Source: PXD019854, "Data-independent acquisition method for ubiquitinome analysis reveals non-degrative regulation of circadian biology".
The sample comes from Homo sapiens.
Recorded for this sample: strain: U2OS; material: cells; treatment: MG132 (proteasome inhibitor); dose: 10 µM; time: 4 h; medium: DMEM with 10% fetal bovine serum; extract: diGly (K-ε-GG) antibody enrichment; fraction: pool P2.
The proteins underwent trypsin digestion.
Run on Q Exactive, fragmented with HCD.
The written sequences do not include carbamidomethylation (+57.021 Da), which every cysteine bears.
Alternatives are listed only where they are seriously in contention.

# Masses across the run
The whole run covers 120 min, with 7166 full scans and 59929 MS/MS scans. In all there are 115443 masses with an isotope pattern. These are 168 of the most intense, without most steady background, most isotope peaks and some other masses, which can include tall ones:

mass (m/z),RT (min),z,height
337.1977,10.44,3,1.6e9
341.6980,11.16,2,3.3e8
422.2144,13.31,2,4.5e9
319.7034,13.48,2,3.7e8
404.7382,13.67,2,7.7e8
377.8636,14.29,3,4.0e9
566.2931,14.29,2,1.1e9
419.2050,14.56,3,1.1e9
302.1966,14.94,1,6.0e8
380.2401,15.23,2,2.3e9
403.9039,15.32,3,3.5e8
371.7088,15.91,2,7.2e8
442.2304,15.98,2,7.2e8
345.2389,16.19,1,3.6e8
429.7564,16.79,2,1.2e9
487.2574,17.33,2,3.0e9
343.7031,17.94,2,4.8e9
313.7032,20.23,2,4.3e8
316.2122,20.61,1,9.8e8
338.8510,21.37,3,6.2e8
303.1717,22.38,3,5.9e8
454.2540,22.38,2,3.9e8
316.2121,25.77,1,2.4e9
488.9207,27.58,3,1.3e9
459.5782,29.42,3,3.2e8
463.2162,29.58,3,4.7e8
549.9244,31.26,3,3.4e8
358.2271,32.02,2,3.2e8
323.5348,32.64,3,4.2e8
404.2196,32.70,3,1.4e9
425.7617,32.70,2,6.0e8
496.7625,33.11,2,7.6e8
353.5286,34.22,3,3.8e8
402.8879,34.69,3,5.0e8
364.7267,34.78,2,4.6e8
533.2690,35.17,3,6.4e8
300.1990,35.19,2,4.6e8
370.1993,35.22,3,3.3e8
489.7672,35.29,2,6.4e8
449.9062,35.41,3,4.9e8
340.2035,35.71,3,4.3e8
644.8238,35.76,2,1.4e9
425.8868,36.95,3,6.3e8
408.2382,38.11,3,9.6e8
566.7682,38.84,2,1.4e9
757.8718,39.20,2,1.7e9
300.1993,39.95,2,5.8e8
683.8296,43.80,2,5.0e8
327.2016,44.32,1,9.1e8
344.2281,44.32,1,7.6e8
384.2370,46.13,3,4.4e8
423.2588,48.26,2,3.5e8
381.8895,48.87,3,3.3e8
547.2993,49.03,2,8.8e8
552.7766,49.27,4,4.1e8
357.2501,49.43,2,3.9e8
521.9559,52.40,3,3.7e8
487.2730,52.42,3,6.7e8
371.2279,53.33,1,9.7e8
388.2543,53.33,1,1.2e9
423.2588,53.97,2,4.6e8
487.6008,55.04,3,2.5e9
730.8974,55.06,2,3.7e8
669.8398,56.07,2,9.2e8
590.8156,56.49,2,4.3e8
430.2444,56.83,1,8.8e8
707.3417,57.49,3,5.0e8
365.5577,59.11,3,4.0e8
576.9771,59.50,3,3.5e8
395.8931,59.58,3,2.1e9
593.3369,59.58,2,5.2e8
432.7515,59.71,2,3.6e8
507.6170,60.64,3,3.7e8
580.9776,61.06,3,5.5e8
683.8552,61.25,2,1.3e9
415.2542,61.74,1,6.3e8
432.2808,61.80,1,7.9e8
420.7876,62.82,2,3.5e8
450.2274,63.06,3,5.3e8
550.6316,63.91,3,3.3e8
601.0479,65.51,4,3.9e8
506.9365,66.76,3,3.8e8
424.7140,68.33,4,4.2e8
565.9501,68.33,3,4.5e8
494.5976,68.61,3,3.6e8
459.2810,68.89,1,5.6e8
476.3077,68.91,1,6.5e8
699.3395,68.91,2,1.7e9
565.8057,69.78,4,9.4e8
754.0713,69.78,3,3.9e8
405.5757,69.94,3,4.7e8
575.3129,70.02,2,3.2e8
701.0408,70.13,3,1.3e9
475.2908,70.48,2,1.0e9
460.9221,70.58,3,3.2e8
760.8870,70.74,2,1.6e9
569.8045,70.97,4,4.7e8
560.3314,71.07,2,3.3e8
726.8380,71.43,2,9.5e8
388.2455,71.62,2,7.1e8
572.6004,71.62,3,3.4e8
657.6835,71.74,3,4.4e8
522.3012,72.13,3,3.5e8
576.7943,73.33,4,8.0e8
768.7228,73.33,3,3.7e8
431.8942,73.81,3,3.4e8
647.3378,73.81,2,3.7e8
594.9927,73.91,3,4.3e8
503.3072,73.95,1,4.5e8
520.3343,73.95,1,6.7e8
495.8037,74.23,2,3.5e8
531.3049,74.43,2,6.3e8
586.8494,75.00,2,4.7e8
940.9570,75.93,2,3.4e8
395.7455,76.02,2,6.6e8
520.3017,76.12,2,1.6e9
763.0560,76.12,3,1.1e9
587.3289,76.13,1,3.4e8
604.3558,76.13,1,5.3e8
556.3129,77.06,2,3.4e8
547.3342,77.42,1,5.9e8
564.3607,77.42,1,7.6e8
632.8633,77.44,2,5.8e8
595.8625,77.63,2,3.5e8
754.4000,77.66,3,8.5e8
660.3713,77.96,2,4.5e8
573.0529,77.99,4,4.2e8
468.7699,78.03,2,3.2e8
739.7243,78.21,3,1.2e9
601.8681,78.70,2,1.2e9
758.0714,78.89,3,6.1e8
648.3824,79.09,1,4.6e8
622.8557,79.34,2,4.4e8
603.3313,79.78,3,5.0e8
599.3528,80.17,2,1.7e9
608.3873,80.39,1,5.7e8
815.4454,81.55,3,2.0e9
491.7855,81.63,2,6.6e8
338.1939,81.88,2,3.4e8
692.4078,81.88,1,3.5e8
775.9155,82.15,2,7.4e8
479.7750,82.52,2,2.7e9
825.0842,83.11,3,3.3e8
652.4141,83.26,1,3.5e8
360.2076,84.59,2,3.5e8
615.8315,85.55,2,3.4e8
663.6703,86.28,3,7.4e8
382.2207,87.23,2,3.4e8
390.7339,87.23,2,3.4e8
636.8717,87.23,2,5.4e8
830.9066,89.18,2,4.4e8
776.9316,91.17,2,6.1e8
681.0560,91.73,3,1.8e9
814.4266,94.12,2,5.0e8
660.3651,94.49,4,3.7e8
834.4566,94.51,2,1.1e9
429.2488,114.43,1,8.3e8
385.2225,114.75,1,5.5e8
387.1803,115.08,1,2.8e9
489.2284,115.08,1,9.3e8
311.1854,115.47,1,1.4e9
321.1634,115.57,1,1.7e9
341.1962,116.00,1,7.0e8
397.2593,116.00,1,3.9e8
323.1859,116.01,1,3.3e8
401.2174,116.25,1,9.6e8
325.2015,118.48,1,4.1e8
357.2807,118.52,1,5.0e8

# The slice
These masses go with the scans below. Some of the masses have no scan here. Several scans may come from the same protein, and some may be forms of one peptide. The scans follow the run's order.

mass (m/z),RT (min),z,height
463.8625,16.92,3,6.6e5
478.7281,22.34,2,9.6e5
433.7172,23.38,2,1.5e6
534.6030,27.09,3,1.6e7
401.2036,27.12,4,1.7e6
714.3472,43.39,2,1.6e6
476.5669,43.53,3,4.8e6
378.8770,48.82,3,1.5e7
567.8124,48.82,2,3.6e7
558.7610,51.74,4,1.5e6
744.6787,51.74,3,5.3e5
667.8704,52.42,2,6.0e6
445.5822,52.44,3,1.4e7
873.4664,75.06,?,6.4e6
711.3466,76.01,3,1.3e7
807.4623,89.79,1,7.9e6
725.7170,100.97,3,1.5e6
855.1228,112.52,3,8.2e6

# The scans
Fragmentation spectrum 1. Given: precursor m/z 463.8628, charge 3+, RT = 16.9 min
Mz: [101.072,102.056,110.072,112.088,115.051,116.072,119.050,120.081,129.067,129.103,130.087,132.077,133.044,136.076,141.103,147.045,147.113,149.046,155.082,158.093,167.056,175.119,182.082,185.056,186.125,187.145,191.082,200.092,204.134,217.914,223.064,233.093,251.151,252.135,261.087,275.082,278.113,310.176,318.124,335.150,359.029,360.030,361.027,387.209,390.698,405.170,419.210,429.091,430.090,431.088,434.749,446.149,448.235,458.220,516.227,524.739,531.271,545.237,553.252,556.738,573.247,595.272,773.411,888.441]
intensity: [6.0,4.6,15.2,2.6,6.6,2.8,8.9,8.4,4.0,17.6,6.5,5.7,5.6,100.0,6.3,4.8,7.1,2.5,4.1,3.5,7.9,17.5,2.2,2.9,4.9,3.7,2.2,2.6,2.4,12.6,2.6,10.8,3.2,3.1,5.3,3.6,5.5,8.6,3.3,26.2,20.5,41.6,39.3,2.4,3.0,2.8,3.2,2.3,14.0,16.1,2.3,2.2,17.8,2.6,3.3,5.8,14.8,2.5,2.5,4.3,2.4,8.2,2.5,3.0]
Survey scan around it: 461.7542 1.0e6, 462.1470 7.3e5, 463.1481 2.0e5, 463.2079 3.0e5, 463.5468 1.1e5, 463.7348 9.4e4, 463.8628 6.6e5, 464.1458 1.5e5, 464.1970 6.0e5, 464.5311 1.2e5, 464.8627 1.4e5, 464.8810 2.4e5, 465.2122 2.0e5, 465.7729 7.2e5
Assignment: YNCDK(+114.04)M(+15.99)ICR, probability 99%
Interpreted peaks:
y1 175.119
y2 335.150
y3 448.235
y4 595.272
y5(2+) 419.210
y7(2+) 556.738
b2 278.113
y1-NH3 158.093
y2-NH3 318.124
y4-CH4SO 531.271
y5-CH4SO 773.411
y5-CH4SO(2+) 387.209
y6-CH4SO 888.441
y7-CH4SO(2+) 524.739
b2-NH3 261.087
immonium R-NH3 112.088
immonium C(cam) 133.044
immonium Y 136.076

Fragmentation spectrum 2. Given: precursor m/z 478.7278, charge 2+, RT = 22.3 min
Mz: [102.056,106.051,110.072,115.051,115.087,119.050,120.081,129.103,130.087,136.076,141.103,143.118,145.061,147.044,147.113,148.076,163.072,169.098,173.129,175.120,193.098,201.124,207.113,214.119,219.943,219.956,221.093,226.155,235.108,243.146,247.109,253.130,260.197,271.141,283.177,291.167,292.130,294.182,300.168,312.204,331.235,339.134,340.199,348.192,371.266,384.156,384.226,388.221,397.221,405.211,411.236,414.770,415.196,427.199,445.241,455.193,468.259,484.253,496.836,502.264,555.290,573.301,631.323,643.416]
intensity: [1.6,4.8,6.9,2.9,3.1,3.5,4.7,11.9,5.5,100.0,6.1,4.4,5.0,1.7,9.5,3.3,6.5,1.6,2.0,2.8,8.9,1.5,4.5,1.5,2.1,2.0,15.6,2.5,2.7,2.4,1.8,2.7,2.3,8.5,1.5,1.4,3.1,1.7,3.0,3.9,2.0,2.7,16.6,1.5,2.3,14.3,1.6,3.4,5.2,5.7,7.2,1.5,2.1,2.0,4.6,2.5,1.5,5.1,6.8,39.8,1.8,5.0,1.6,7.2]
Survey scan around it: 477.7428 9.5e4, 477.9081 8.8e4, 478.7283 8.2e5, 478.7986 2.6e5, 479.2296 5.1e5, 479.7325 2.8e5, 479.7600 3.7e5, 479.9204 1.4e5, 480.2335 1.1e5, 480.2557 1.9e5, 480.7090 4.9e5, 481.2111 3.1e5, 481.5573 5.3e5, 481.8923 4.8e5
Assignment: YGYAPK(+114.04)GS, probability 99%
Interpreted peaks:
y1 106.051
y2 163.072
y3 405.211
y4 502.264
y5 573.301
b2 221.093
b3 384.156
b4 455.193
y2-H2O 145.061
y4-H2O 484.253
y5-H2O 555.290
a2 193.098
a4 427.199
int AP-CO 141.103
int AP 169.098
int YA-CO 207.113
int YA 235.108
int GYA 292.130
int K(+114.04)G 300.168
int PK(+114.04)-CO 312.204
int PK(+114.04) 340.199
int PK(+114.04)G 397.221
int APK(+114.04) 411.236
int APK(+114.04)G 468.259
immonium Y 136.076

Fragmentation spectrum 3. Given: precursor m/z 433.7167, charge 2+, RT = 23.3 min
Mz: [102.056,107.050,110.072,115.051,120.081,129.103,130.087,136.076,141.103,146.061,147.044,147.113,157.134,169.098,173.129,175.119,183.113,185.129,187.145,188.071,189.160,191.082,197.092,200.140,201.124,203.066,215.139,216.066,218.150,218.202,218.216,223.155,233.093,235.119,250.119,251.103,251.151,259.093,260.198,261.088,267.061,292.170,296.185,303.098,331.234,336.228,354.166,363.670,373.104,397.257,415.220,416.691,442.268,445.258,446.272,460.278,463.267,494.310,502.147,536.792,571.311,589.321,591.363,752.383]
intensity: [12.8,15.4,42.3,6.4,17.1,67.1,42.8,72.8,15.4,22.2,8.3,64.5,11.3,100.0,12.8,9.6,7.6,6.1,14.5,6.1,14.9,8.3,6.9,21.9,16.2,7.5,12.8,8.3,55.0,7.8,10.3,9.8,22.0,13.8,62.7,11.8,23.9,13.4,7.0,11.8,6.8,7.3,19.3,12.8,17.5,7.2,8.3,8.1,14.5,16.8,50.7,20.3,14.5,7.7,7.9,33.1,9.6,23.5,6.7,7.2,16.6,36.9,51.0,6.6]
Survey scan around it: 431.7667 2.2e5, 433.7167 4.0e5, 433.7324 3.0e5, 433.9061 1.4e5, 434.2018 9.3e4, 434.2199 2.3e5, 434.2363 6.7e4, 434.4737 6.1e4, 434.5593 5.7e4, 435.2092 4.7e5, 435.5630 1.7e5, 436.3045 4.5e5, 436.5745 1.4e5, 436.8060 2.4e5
Assignment: NYEEIAK, probability 99%
Interpreted peaks:
y1 147.113
y2 218.150
y3 331.234
y4 460.278
y5 589.321
y6 752.383
y1-H2O 129.103
y1-NH3 130.087
y2-H2O 200.140
y2-NH3 201.124
y4-H2O 442.268
y5-H2O 571.311
b2-NH3 261.088
a2 250.119
immonium E 102.056
immonium Y 136.076

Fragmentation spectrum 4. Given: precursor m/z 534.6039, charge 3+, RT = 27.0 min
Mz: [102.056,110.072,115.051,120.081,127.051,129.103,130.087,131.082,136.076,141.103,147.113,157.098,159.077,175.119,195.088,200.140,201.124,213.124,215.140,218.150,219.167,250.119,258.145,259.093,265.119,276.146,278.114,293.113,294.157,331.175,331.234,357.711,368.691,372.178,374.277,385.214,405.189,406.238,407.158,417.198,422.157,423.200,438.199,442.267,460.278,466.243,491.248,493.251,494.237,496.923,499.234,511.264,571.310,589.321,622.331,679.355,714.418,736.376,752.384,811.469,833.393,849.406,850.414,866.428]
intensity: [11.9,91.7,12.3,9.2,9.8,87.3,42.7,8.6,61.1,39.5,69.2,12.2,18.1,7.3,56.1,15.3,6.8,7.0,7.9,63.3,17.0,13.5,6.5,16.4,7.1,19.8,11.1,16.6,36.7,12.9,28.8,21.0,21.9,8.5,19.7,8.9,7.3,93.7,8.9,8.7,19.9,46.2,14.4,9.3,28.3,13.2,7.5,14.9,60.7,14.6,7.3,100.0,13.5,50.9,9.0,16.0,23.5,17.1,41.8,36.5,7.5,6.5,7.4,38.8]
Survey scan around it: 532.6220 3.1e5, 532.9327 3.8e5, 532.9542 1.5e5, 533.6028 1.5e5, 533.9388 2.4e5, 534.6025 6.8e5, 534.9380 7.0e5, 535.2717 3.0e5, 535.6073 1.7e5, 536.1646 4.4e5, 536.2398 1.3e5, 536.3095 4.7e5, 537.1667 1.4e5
Against scan 3, this peptide measures about 735.37 Da heavier. The peaks in common include that scan's y1, y2, y3, y4, y5 and y6.
Assignment: HGVEAK(+114.04)NYEEIAK, probability 99%
Interpreted peaks:
y1 147.113
y2 218.150
y3 331.234
y4 460.278
y5 589.321
y6 752.384
y7 866.428
b2 195.088
b3 294.157
b4 423.200
b5 494.237
b6 736.376
b6(2+) 368.691
b7 850.414
y1-H2O 129.103
y1-NH3 130.087
y2-H2O 200.140
y2-NH3 201.124
y4-H2O 442.267
y5-H2O 571.310
y7-NH3 849.406
b3-H2O 276.146
b4-H2O 405.189
b7-NH3 833.393
b7-NH3(2+) 417.198
a5 466.243
int GV 157.098
int NY-CO 250.119
int EE 259.093
int YE-CO 265.119
int NY 278.114
int YE 293.113
int EEI 372.178
int NYE 407.158
int YEE 422.157
immonium E 102.056
immonium H 110.072
immonium Y 136.076

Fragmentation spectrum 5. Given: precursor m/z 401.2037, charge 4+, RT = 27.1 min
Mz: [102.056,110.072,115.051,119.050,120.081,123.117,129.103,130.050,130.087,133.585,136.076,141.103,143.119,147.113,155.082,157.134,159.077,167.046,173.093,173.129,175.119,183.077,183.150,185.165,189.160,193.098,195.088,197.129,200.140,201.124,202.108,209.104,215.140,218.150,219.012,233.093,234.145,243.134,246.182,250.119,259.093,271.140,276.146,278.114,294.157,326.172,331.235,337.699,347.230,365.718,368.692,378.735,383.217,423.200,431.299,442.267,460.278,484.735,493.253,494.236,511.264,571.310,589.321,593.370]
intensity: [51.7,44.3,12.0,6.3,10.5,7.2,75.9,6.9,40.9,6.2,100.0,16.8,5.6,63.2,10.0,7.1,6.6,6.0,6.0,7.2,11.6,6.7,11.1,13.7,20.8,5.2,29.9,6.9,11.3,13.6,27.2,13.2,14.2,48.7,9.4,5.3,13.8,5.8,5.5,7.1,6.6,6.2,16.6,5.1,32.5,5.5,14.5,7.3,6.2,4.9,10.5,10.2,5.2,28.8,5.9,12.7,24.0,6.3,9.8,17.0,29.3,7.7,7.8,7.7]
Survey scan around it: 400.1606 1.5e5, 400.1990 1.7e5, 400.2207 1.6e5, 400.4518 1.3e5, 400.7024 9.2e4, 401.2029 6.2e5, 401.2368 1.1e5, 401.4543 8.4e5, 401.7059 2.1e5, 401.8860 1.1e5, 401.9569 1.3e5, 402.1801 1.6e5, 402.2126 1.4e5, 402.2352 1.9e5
Same neutral mass as scan 4, in a different charge state and at about the same time. Recurring here: that scan's b4, b5, b6(2+), y1, y2, y3, y4 and y5.
Assignment: HGVEAK(+114.04)NYEEIAK, probability 99%
Interpreted peaks:
y1 147.113
y2 218.150
y3 331.235
y4 460.278
y5 589.321
b2 195.088
b3 294.157
b4 423.200
b5 494.236
b6(2+) 368.692
y1-H2O 129.103
y1-NH3 130.087
y2-H2O 200.140
y2-NH3 201.124
y4-H2O 442.267
y5-H2O 571.310
b3-H2O 276.146
int EI-CO 215.140
int EI 243.134
int NY-CO 250.119
int EE 259.093
int NY 278.114
immonium E 102.056
immonium H 110.072
immonium Y 136.076

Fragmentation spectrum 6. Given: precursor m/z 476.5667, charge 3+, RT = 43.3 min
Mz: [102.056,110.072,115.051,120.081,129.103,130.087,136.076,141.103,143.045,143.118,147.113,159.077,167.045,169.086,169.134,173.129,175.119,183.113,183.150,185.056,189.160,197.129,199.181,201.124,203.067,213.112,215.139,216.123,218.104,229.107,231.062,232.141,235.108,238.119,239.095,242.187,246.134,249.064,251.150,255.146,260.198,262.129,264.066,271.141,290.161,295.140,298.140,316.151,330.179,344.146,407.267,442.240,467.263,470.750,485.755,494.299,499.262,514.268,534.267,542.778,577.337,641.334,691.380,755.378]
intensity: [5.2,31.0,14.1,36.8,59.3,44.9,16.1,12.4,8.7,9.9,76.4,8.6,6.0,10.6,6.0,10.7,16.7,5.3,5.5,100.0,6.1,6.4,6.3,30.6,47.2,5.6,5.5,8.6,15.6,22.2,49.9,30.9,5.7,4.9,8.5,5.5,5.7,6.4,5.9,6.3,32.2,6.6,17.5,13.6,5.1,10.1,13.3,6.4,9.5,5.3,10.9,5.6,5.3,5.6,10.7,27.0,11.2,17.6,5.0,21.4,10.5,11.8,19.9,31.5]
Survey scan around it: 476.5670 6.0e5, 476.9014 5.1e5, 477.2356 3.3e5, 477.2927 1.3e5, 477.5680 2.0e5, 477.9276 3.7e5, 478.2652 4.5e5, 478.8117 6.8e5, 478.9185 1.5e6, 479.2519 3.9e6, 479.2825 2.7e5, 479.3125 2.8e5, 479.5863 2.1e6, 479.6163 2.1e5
Assignment: DDISK(+114.04)NM(+15.99)SFLK, probability 99%
Interpreted peaks:
y1 147.113
y2 260.198
y3 407.267
y4 494.299
y5 641.334
y6 755.378
y7(2+) 499.262
y8(2+) 542.778
b2 231.062
b3 344.146
y1-H2O 129.103
y1-NH3 130.087
y2-H2O 242.187
y5-CH4SO 577.337
y6-CH4SO 691.380
y7-CH4SO(2+) 467.263
y8-NH3(2+) 534.267
a2 203.067
a3 316.151
immonium F 120.081

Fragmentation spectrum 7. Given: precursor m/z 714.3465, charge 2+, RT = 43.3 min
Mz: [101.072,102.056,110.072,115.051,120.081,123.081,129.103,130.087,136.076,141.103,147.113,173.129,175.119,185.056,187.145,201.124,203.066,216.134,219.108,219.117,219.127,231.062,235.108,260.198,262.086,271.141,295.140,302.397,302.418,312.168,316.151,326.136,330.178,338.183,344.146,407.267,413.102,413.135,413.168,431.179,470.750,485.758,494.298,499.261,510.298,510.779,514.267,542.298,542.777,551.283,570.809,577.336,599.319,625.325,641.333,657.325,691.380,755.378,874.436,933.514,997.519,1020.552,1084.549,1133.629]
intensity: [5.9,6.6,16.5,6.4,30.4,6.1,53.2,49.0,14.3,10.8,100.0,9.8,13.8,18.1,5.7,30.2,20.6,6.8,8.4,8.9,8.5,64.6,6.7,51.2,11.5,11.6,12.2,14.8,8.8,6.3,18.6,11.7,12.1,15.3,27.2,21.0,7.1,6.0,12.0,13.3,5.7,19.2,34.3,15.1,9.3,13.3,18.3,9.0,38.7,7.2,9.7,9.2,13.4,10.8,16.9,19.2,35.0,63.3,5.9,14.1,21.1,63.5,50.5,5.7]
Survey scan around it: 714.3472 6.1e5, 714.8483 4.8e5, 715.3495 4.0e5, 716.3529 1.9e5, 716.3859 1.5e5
Same neutral mass as scan 6, in a different charge state and at about the same time. Recurring here: scan 6's y1, y2, y3, y4, y5, y6, y7(2+) and y8(2+).
Assignment: DDISK(+114.04)NM(+15.99)SFLK, probability 99%
Interpreted peaks:
y1 147.113
y2 260.198
y3 407.267
y4 494.298
y5 641.333
y6 755.378
y7 997.519
y7(2+) 499.261
y8 1084.549
y8(2+) 542.777
y9(2+) 599.319
b2 231.062
b3 344.146
b4 431.179
y1-H2O 129.103
y1-NH3 130.087
y5-CH4SO 577.336
y5-H2O(2+) 312.168
y6-CH4SO 691.380
y7-CH4SO 933.514
y8-CH4SO 1020.552
y8-CH4SO(2+) 510.779
y9-CH4SO 1133.629
b3-H2O 326.136
b4-H2O 413.168
a2 203.066
a3 316.151
int IS-CO 173.129
int IS 201.124
int SF 235.108
int NM(+15.99) 262.086
int SK(+114.04) 330.178
immonium F 120.081

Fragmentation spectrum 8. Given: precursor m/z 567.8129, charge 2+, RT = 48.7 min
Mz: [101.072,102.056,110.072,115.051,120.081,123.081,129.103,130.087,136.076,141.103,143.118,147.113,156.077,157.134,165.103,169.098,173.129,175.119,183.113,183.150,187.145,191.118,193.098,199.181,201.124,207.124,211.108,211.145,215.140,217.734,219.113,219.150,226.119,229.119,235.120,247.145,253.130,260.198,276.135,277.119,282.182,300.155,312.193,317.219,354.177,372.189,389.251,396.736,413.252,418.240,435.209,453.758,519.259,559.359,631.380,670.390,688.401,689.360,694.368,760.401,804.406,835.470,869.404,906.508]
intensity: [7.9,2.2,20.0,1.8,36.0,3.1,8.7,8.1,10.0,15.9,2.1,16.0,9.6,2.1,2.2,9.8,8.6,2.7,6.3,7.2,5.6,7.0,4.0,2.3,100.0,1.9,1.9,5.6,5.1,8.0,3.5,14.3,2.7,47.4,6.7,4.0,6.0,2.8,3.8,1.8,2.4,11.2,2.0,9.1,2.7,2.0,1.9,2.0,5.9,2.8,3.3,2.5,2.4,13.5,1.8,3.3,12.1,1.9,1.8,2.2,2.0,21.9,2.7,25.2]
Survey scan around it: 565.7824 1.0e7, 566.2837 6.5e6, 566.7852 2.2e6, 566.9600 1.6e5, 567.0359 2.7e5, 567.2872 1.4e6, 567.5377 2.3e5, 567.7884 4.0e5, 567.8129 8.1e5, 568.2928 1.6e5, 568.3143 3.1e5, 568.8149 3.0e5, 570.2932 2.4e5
Assignment: DLAFEK(+114.04)GIK, probability 99%
Interpreted peaks:
y1 147.113
y2 260.198
y3 317.219
y4 559.359
y5 688.401
y6 835.470
y6(2+) 418.240
y7 906.508
y7(2+) 453.758
b2 229.119
b3 300.155
y1-H2O 129.103
y1-NH3 130.087
y5-H2O 670.390
b2-H2O 211.108
a2 201.124
int AF-CO 191.118
int AF 219.113
int FE 277.119
int EK(+114.04)-H2O 354.177
int EK(+114.04) 372.189
int K(+114.04)GI 413.252
int FEK(+114.04) 519.259
immonium E 102.056
immonium F 120.081

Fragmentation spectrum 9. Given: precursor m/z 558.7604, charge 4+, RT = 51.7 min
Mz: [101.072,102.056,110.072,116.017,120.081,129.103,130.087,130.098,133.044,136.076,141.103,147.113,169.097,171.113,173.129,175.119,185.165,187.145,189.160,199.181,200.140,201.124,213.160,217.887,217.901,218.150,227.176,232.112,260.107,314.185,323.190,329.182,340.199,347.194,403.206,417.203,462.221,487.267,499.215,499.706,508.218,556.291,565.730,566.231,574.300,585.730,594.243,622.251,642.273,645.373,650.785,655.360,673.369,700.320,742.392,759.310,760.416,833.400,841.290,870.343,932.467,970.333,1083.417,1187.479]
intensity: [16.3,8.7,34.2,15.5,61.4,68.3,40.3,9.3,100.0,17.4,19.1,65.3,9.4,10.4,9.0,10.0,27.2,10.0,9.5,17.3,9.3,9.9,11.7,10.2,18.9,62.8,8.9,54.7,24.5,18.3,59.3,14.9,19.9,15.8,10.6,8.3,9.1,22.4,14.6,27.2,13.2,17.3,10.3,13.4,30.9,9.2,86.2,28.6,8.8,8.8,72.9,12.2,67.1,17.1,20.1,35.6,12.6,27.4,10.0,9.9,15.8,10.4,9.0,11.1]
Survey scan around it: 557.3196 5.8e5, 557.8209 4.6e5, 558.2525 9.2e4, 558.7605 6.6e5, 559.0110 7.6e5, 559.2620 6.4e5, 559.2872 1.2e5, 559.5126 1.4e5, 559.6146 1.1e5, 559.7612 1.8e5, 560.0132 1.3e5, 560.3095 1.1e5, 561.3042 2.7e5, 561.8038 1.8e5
Assignment: PK(+114.04)FSVCVLGDQQHCDEAK, probability 99%
Interpreted peaks:
y1 147.113
y2 218.150
y3 347.194
y4 462.221
y5 622.251
y6 759.310
y8(2+) 508.218
y9(2+) 565.730
y10 1187.479
y10(2+) 594.243
y11(2+) 650.785
y12(2+) 700.320
b2 340.199
b3 487.267
b4 574.300
b5 673.369
b6 833.400
b6(2+) 417.203
b7 932.467
y1-H2O 129.103
y1-NH3 130.087
y2-H2O 200.140
y2-NH3 201.124
y3-H2O 329.182
y7-NH3 870.343
y8-H2O(2+) 499.215
y8-NH3(2+) 499.706
y10-NH3(2+) 585.730
y11-NH3(2+) 642.273
b4-H2O 556.291
b5-H2O 655.360
a5 645.373
int LG 171.113
int VL-CO 185.165
int VL 213.160
int VC-CO 232.112
int VC 260.107
immonium Q 101.072
immonium E 102.056
immonium H 110.072
immonium F 120.081
immonium C(cam) 133.044
y9(2+) isotope 566.231

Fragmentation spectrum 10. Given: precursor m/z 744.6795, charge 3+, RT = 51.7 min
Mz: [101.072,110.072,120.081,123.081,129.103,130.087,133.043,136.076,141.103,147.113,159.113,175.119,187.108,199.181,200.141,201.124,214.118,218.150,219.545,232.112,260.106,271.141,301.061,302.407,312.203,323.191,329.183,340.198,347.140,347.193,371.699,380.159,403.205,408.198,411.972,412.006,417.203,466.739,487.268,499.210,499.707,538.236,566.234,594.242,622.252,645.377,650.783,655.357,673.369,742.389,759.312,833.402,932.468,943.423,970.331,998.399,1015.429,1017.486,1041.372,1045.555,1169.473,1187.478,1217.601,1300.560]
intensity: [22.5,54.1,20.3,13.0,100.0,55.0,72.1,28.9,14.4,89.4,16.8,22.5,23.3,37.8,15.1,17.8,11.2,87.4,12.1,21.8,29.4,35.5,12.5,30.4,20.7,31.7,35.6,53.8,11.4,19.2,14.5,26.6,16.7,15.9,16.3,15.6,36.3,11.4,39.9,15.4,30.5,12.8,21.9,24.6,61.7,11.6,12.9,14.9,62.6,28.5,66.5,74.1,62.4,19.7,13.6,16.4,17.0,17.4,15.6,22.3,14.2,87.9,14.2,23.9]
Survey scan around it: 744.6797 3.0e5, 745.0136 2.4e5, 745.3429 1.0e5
Same neutral mass as scan 9, at another charge and at about the same time. The peaks in common include that scan's y1, y2, y3, y5, y6, y10, y10(2+) and y11(2+).
Assignment: PK(+114.04)FSVCVLGDQQHCDEAK, probability 99%
Interpreted peaks:
y1 147.113
y2 218.150
y3 347.193
y5 622.252
y6 759.312
y6(2+) 380.159
y8 1015.429
y10 1187.478
y10(2+) 594.242
y11 1300.560
y11(2+) 650.783
b2 340.198
b3 487.268
b5 673.369
b6 833.402
b6(2+) 417.203
b7 932.468
b7(2+) 466.739
b8 1045.555
b10 1217.601
b15(2+) 943.423
y1-H2O 129.103
y1-NH3 130.087
y2-H2O 200.141
y2-NH3 201.124
y3-H2O 329.183
y8-NH3 998.399
y8-H2O(2+) 499.210
y8-NH3(2+) 499.707
y10-H2O 1169.473
b5-H2O 655.357
b6-H2O(2+) 408.198
a2 312.203
a5 645.377
int SV-CO 159.113
int SV 187.108
int VC-CO 232.112
int VC 260.106
int SVC 347.140
immonium Q 101.072
immonium H 110.072
immonium F 120.081
immonium C(cam) 133.043

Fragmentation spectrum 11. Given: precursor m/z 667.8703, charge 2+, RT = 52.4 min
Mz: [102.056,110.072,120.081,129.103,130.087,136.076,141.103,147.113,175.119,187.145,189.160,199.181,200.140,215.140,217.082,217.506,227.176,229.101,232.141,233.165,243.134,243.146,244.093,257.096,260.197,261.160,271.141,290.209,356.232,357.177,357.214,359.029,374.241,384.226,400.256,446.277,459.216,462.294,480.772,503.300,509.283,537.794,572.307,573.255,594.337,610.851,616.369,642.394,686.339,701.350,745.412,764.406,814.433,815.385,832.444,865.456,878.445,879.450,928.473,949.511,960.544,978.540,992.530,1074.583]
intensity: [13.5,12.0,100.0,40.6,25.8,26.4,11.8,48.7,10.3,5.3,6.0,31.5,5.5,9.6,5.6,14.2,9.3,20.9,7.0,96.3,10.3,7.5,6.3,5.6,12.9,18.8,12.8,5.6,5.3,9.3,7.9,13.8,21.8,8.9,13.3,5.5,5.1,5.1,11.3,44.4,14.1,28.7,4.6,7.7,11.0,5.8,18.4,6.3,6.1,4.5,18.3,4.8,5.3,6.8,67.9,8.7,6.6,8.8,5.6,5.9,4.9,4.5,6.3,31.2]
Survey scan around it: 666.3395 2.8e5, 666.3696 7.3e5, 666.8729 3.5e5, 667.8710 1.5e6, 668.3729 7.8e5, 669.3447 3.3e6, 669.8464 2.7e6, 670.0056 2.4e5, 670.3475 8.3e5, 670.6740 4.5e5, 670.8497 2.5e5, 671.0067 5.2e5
Assignment: FLK(+114.04)SELENIK, probability 99%
Interpreted peaks:
y1 147.113
y2 260.197
y3 374.241
y5 616.369
y6 745.412
y8 1074.583
y8(2+) 537.794
y9(2+) 594.337
b2 261.160
b3 503.300
y1-H2O 129.103
y1-NH3 130.087
y3-H2O 356.232
y3-NH3 357.214
a2 233.165
int EL-CO 215.140
int SE 217.082
int EL 243.134
int EN 244.093
int LEN 357.177
int LK(+114.04)SE 572.307
immonium E 102.056
immonium F 120.081

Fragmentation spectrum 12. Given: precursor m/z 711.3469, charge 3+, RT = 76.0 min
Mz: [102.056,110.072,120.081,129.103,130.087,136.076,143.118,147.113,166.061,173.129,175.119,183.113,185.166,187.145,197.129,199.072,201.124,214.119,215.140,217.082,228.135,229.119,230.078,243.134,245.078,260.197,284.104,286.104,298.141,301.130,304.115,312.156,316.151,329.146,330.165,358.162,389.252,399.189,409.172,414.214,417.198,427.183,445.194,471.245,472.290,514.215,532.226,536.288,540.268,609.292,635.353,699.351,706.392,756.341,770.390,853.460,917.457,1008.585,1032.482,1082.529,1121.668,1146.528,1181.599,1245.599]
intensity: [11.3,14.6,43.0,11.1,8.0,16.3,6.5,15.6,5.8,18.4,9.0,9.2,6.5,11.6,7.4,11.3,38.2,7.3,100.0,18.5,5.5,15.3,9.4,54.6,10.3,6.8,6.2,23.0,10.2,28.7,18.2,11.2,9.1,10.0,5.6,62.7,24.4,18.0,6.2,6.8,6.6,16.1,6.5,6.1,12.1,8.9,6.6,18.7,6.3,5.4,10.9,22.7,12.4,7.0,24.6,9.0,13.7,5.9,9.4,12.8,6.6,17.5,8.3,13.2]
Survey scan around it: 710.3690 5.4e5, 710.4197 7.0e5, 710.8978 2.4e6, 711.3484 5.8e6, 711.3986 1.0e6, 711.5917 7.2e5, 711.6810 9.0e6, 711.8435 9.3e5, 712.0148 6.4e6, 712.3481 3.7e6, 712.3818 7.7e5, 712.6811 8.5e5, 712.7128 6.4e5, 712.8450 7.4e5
Assignment: LEDLSESIVNDFAYM(+15.99)K(+114.04)K, probability 99%
Interpreted peaks:
y1 147.113
y2 389.252
y3 536.288
y4 699.351
y5 770.390
y6 917.457
y7 1032.482
y8 1146.528
y9 1245.599
b2 243.134
b3 358.162
b4 471.245
y1-H2O 129.103
y1-NH3 130.087
y3-CH4SO 472.290
y4-CH4SO 635.353
y5-CH4SO 706.392
y6-CH4SO 853.460
y8-CH4SO 1082.529
y9-CH4SO 1181.599
b5-H2O 540.268
b7-H2O 756.341
a2 215.140
a3 330.165
int LS-CO 173.129
int LS-H2O 183.113
int SE-H2O 199.072
int LS 201.124
int VN 214.119
int SE 217.082
int DL 229.119
int ND 230.078
int ED 245.078
int SES-H2O 286.104
int DLS-H2O 298.141
int SES 304.115
int DLS 316.151
int VND 329.146
int LSES 417.198
int EDLS 445.194
immonium E 102.056
immonium F 120.081
immonium Y 136.076

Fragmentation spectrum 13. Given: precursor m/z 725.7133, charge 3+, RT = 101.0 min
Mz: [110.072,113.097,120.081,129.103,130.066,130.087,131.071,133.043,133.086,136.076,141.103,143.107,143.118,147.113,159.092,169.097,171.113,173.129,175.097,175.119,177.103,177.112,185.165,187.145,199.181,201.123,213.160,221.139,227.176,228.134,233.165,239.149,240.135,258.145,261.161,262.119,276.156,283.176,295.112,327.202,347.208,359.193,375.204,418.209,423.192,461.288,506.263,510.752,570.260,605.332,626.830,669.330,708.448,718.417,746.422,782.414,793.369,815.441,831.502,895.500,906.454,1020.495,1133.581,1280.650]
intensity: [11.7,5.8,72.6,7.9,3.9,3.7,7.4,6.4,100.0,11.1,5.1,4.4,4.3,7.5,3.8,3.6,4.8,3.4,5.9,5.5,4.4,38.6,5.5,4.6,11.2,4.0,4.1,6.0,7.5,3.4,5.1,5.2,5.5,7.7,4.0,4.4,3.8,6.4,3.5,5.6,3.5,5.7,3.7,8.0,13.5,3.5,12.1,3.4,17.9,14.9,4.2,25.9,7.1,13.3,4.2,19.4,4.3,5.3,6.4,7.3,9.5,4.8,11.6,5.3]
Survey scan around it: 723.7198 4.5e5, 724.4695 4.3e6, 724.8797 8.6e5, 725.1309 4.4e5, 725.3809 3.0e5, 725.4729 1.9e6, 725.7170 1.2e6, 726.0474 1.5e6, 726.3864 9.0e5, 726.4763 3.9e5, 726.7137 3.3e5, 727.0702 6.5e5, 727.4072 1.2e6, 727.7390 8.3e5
Assignment: IPLHVDACLGGFLIVFM(+15.99)EK, probability 90%
Interpreted peaks:
y1 147.113
y2 276.156
y3 423.192
y4 570.260
y5 669.330
y6 782.414
y7 895.500
b4 461.288
b7 746.422
b8 906.454
b11 1133.581
b12 1280.650
y1-H2O 129.103
y1-NH3 130.087
y2-H2O 258.145
y3-CH4SO 359.193
y4-CH4SO 506.263
y5-CH4SO 605.332
y6-CH4SO 718.417
y7-CH4SO 831.502
int LGG 228.134
int GGF 262.119
int LGGF 375.204
immonium H 110.072
immonium F 120.081
immonium C(cam) 133.043

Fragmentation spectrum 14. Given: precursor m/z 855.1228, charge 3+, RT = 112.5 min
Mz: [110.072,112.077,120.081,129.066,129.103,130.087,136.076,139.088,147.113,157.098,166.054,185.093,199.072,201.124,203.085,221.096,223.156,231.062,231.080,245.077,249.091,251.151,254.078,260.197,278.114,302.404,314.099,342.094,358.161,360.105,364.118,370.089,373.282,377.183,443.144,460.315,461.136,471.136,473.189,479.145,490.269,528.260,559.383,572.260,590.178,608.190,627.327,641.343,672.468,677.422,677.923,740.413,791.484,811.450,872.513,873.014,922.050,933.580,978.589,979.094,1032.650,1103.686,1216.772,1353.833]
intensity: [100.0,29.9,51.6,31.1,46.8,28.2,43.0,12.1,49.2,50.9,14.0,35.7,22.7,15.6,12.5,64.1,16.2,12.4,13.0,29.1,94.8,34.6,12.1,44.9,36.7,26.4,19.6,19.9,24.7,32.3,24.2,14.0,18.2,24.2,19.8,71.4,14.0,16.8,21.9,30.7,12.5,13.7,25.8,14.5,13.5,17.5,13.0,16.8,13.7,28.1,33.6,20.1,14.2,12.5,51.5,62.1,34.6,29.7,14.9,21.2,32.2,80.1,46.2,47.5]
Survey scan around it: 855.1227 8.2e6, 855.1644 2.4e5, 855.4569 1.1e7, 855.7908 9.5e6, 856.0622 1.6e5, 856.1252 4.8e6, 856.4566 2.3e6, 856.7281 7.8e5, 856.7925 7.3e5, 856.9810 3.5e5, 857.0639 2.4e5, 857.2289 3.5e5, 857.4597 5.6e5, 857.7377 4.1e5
Assignment: M(+15.99)TDDELVYNIHLAVNFLVSLLK, probability 99%
Interpreted peaks:
y1 147.113
y2 260.197
y3 373.282
y4 460.315
y5 559.383
y6 672.468
y8 933.580
y9 1032.650
y10 1103.686
y11 1216.772
y12 1353.833
y12(2+) 677.422
y15(2+) 872.513
y16(2+) 922.050
y17(2+) 978.589
b2 249.091
b3 364.118
b4 479.145
b5 608.190
y1-H2O 129.103
y1-NH3 130.087
b2-CH4SO 185.093
b2-H2O 231.080
b4-H2O 461.136
b5-H2O 590.178
a2 221.096
int SL 201.124
int IH-CO 223.156
int DD 231.062
int DE 245.077
int IH 251.151
int YN 278.114
int DDE-H2O 342.094
int DEL 358.161
int DDE 360.105
int VYN 377.183
int DDEL 473.189
int LVYN 490.269
int YNIH 528.260
immonium H 110.072
immonium F 120.081
immonium Y 136.076
y12(2+) isotope 677.923
y15(2+) isotope 873.014
y17(2+) isotope 979.094

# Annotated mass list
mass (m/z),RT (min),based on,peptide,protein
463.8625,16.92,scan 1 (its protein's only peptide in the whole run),YNCDK(+114.04)M(+15.99)ICR,UBA52 (rests on one peptide)
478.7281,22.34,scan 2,YGYAPK(+114.04)GS,SGPL1
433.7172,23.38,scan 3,NYEEIAK,TMED10
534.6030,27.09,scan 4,HGVEAK(+114.04)NYEEIAK,TMED10
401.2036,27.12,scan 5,HGVEAK(+114.04)NYEEIAK,TMED10
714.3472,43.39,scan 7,DDISK(+114.04)NM(+15.99)SFLK,SGPL1
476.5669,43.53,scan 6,DDISK(+114.04)NM(+15.99)SFLK,SGPL1
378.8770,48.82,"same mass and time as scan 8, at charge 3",DLAFEK(+114.04)GIK,SGPL1
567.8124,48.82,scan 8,DLAFEK(+114.04)GIK,SGPL1
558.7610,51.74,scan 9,PK(+114.04)FSVCVLGDQQHCDEAK,RPL10A
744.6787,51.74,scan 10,PK(+114.04)FSVCVLGDQQHCDEAK,RPL10A
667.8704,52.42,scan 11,FLK(+114.04)SELENIK,SGPL1
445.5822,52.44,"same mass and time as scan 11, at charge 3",FLK(+114.04)SELENIK,SGPL1
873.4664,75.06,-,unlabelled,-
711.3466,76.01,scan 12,LEDLSESIVNDFAYM(+15.99)K(+114.04)K,TMED10
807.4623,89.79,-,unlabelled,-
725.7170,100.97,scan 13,IPLHVDACLGGFLIVFM(+15.99)EK,SGPL1
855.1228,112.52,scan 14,M(+15.99)TDDELVYNIHLAVNFLVSLLK,RPL10A

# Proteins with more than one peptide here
- Scans 2, 6, 7, 8, 11 and 13: 5 peptides of Sphingosine-1-phosphate lyase 1 (SGPL1, O95470). These scans cover residues 97-107, 223-231, 310-328, 354-361 and 429-438 of its 568 residues.
- Scans 3, 4, 5 and 12: 3 peptides of Transmembrane emp24 domain-containing protein 10 (TMED10, P49755). These scans cover residues 128-140 and 154-170 of its 219 residues.
- Scans 9, 10 and 14: 2 peptides of Large ribosomal subunit protein uL1 (RPL10A, P62906). These scans cover residues 61-78 and 174-195 of its 217 residues.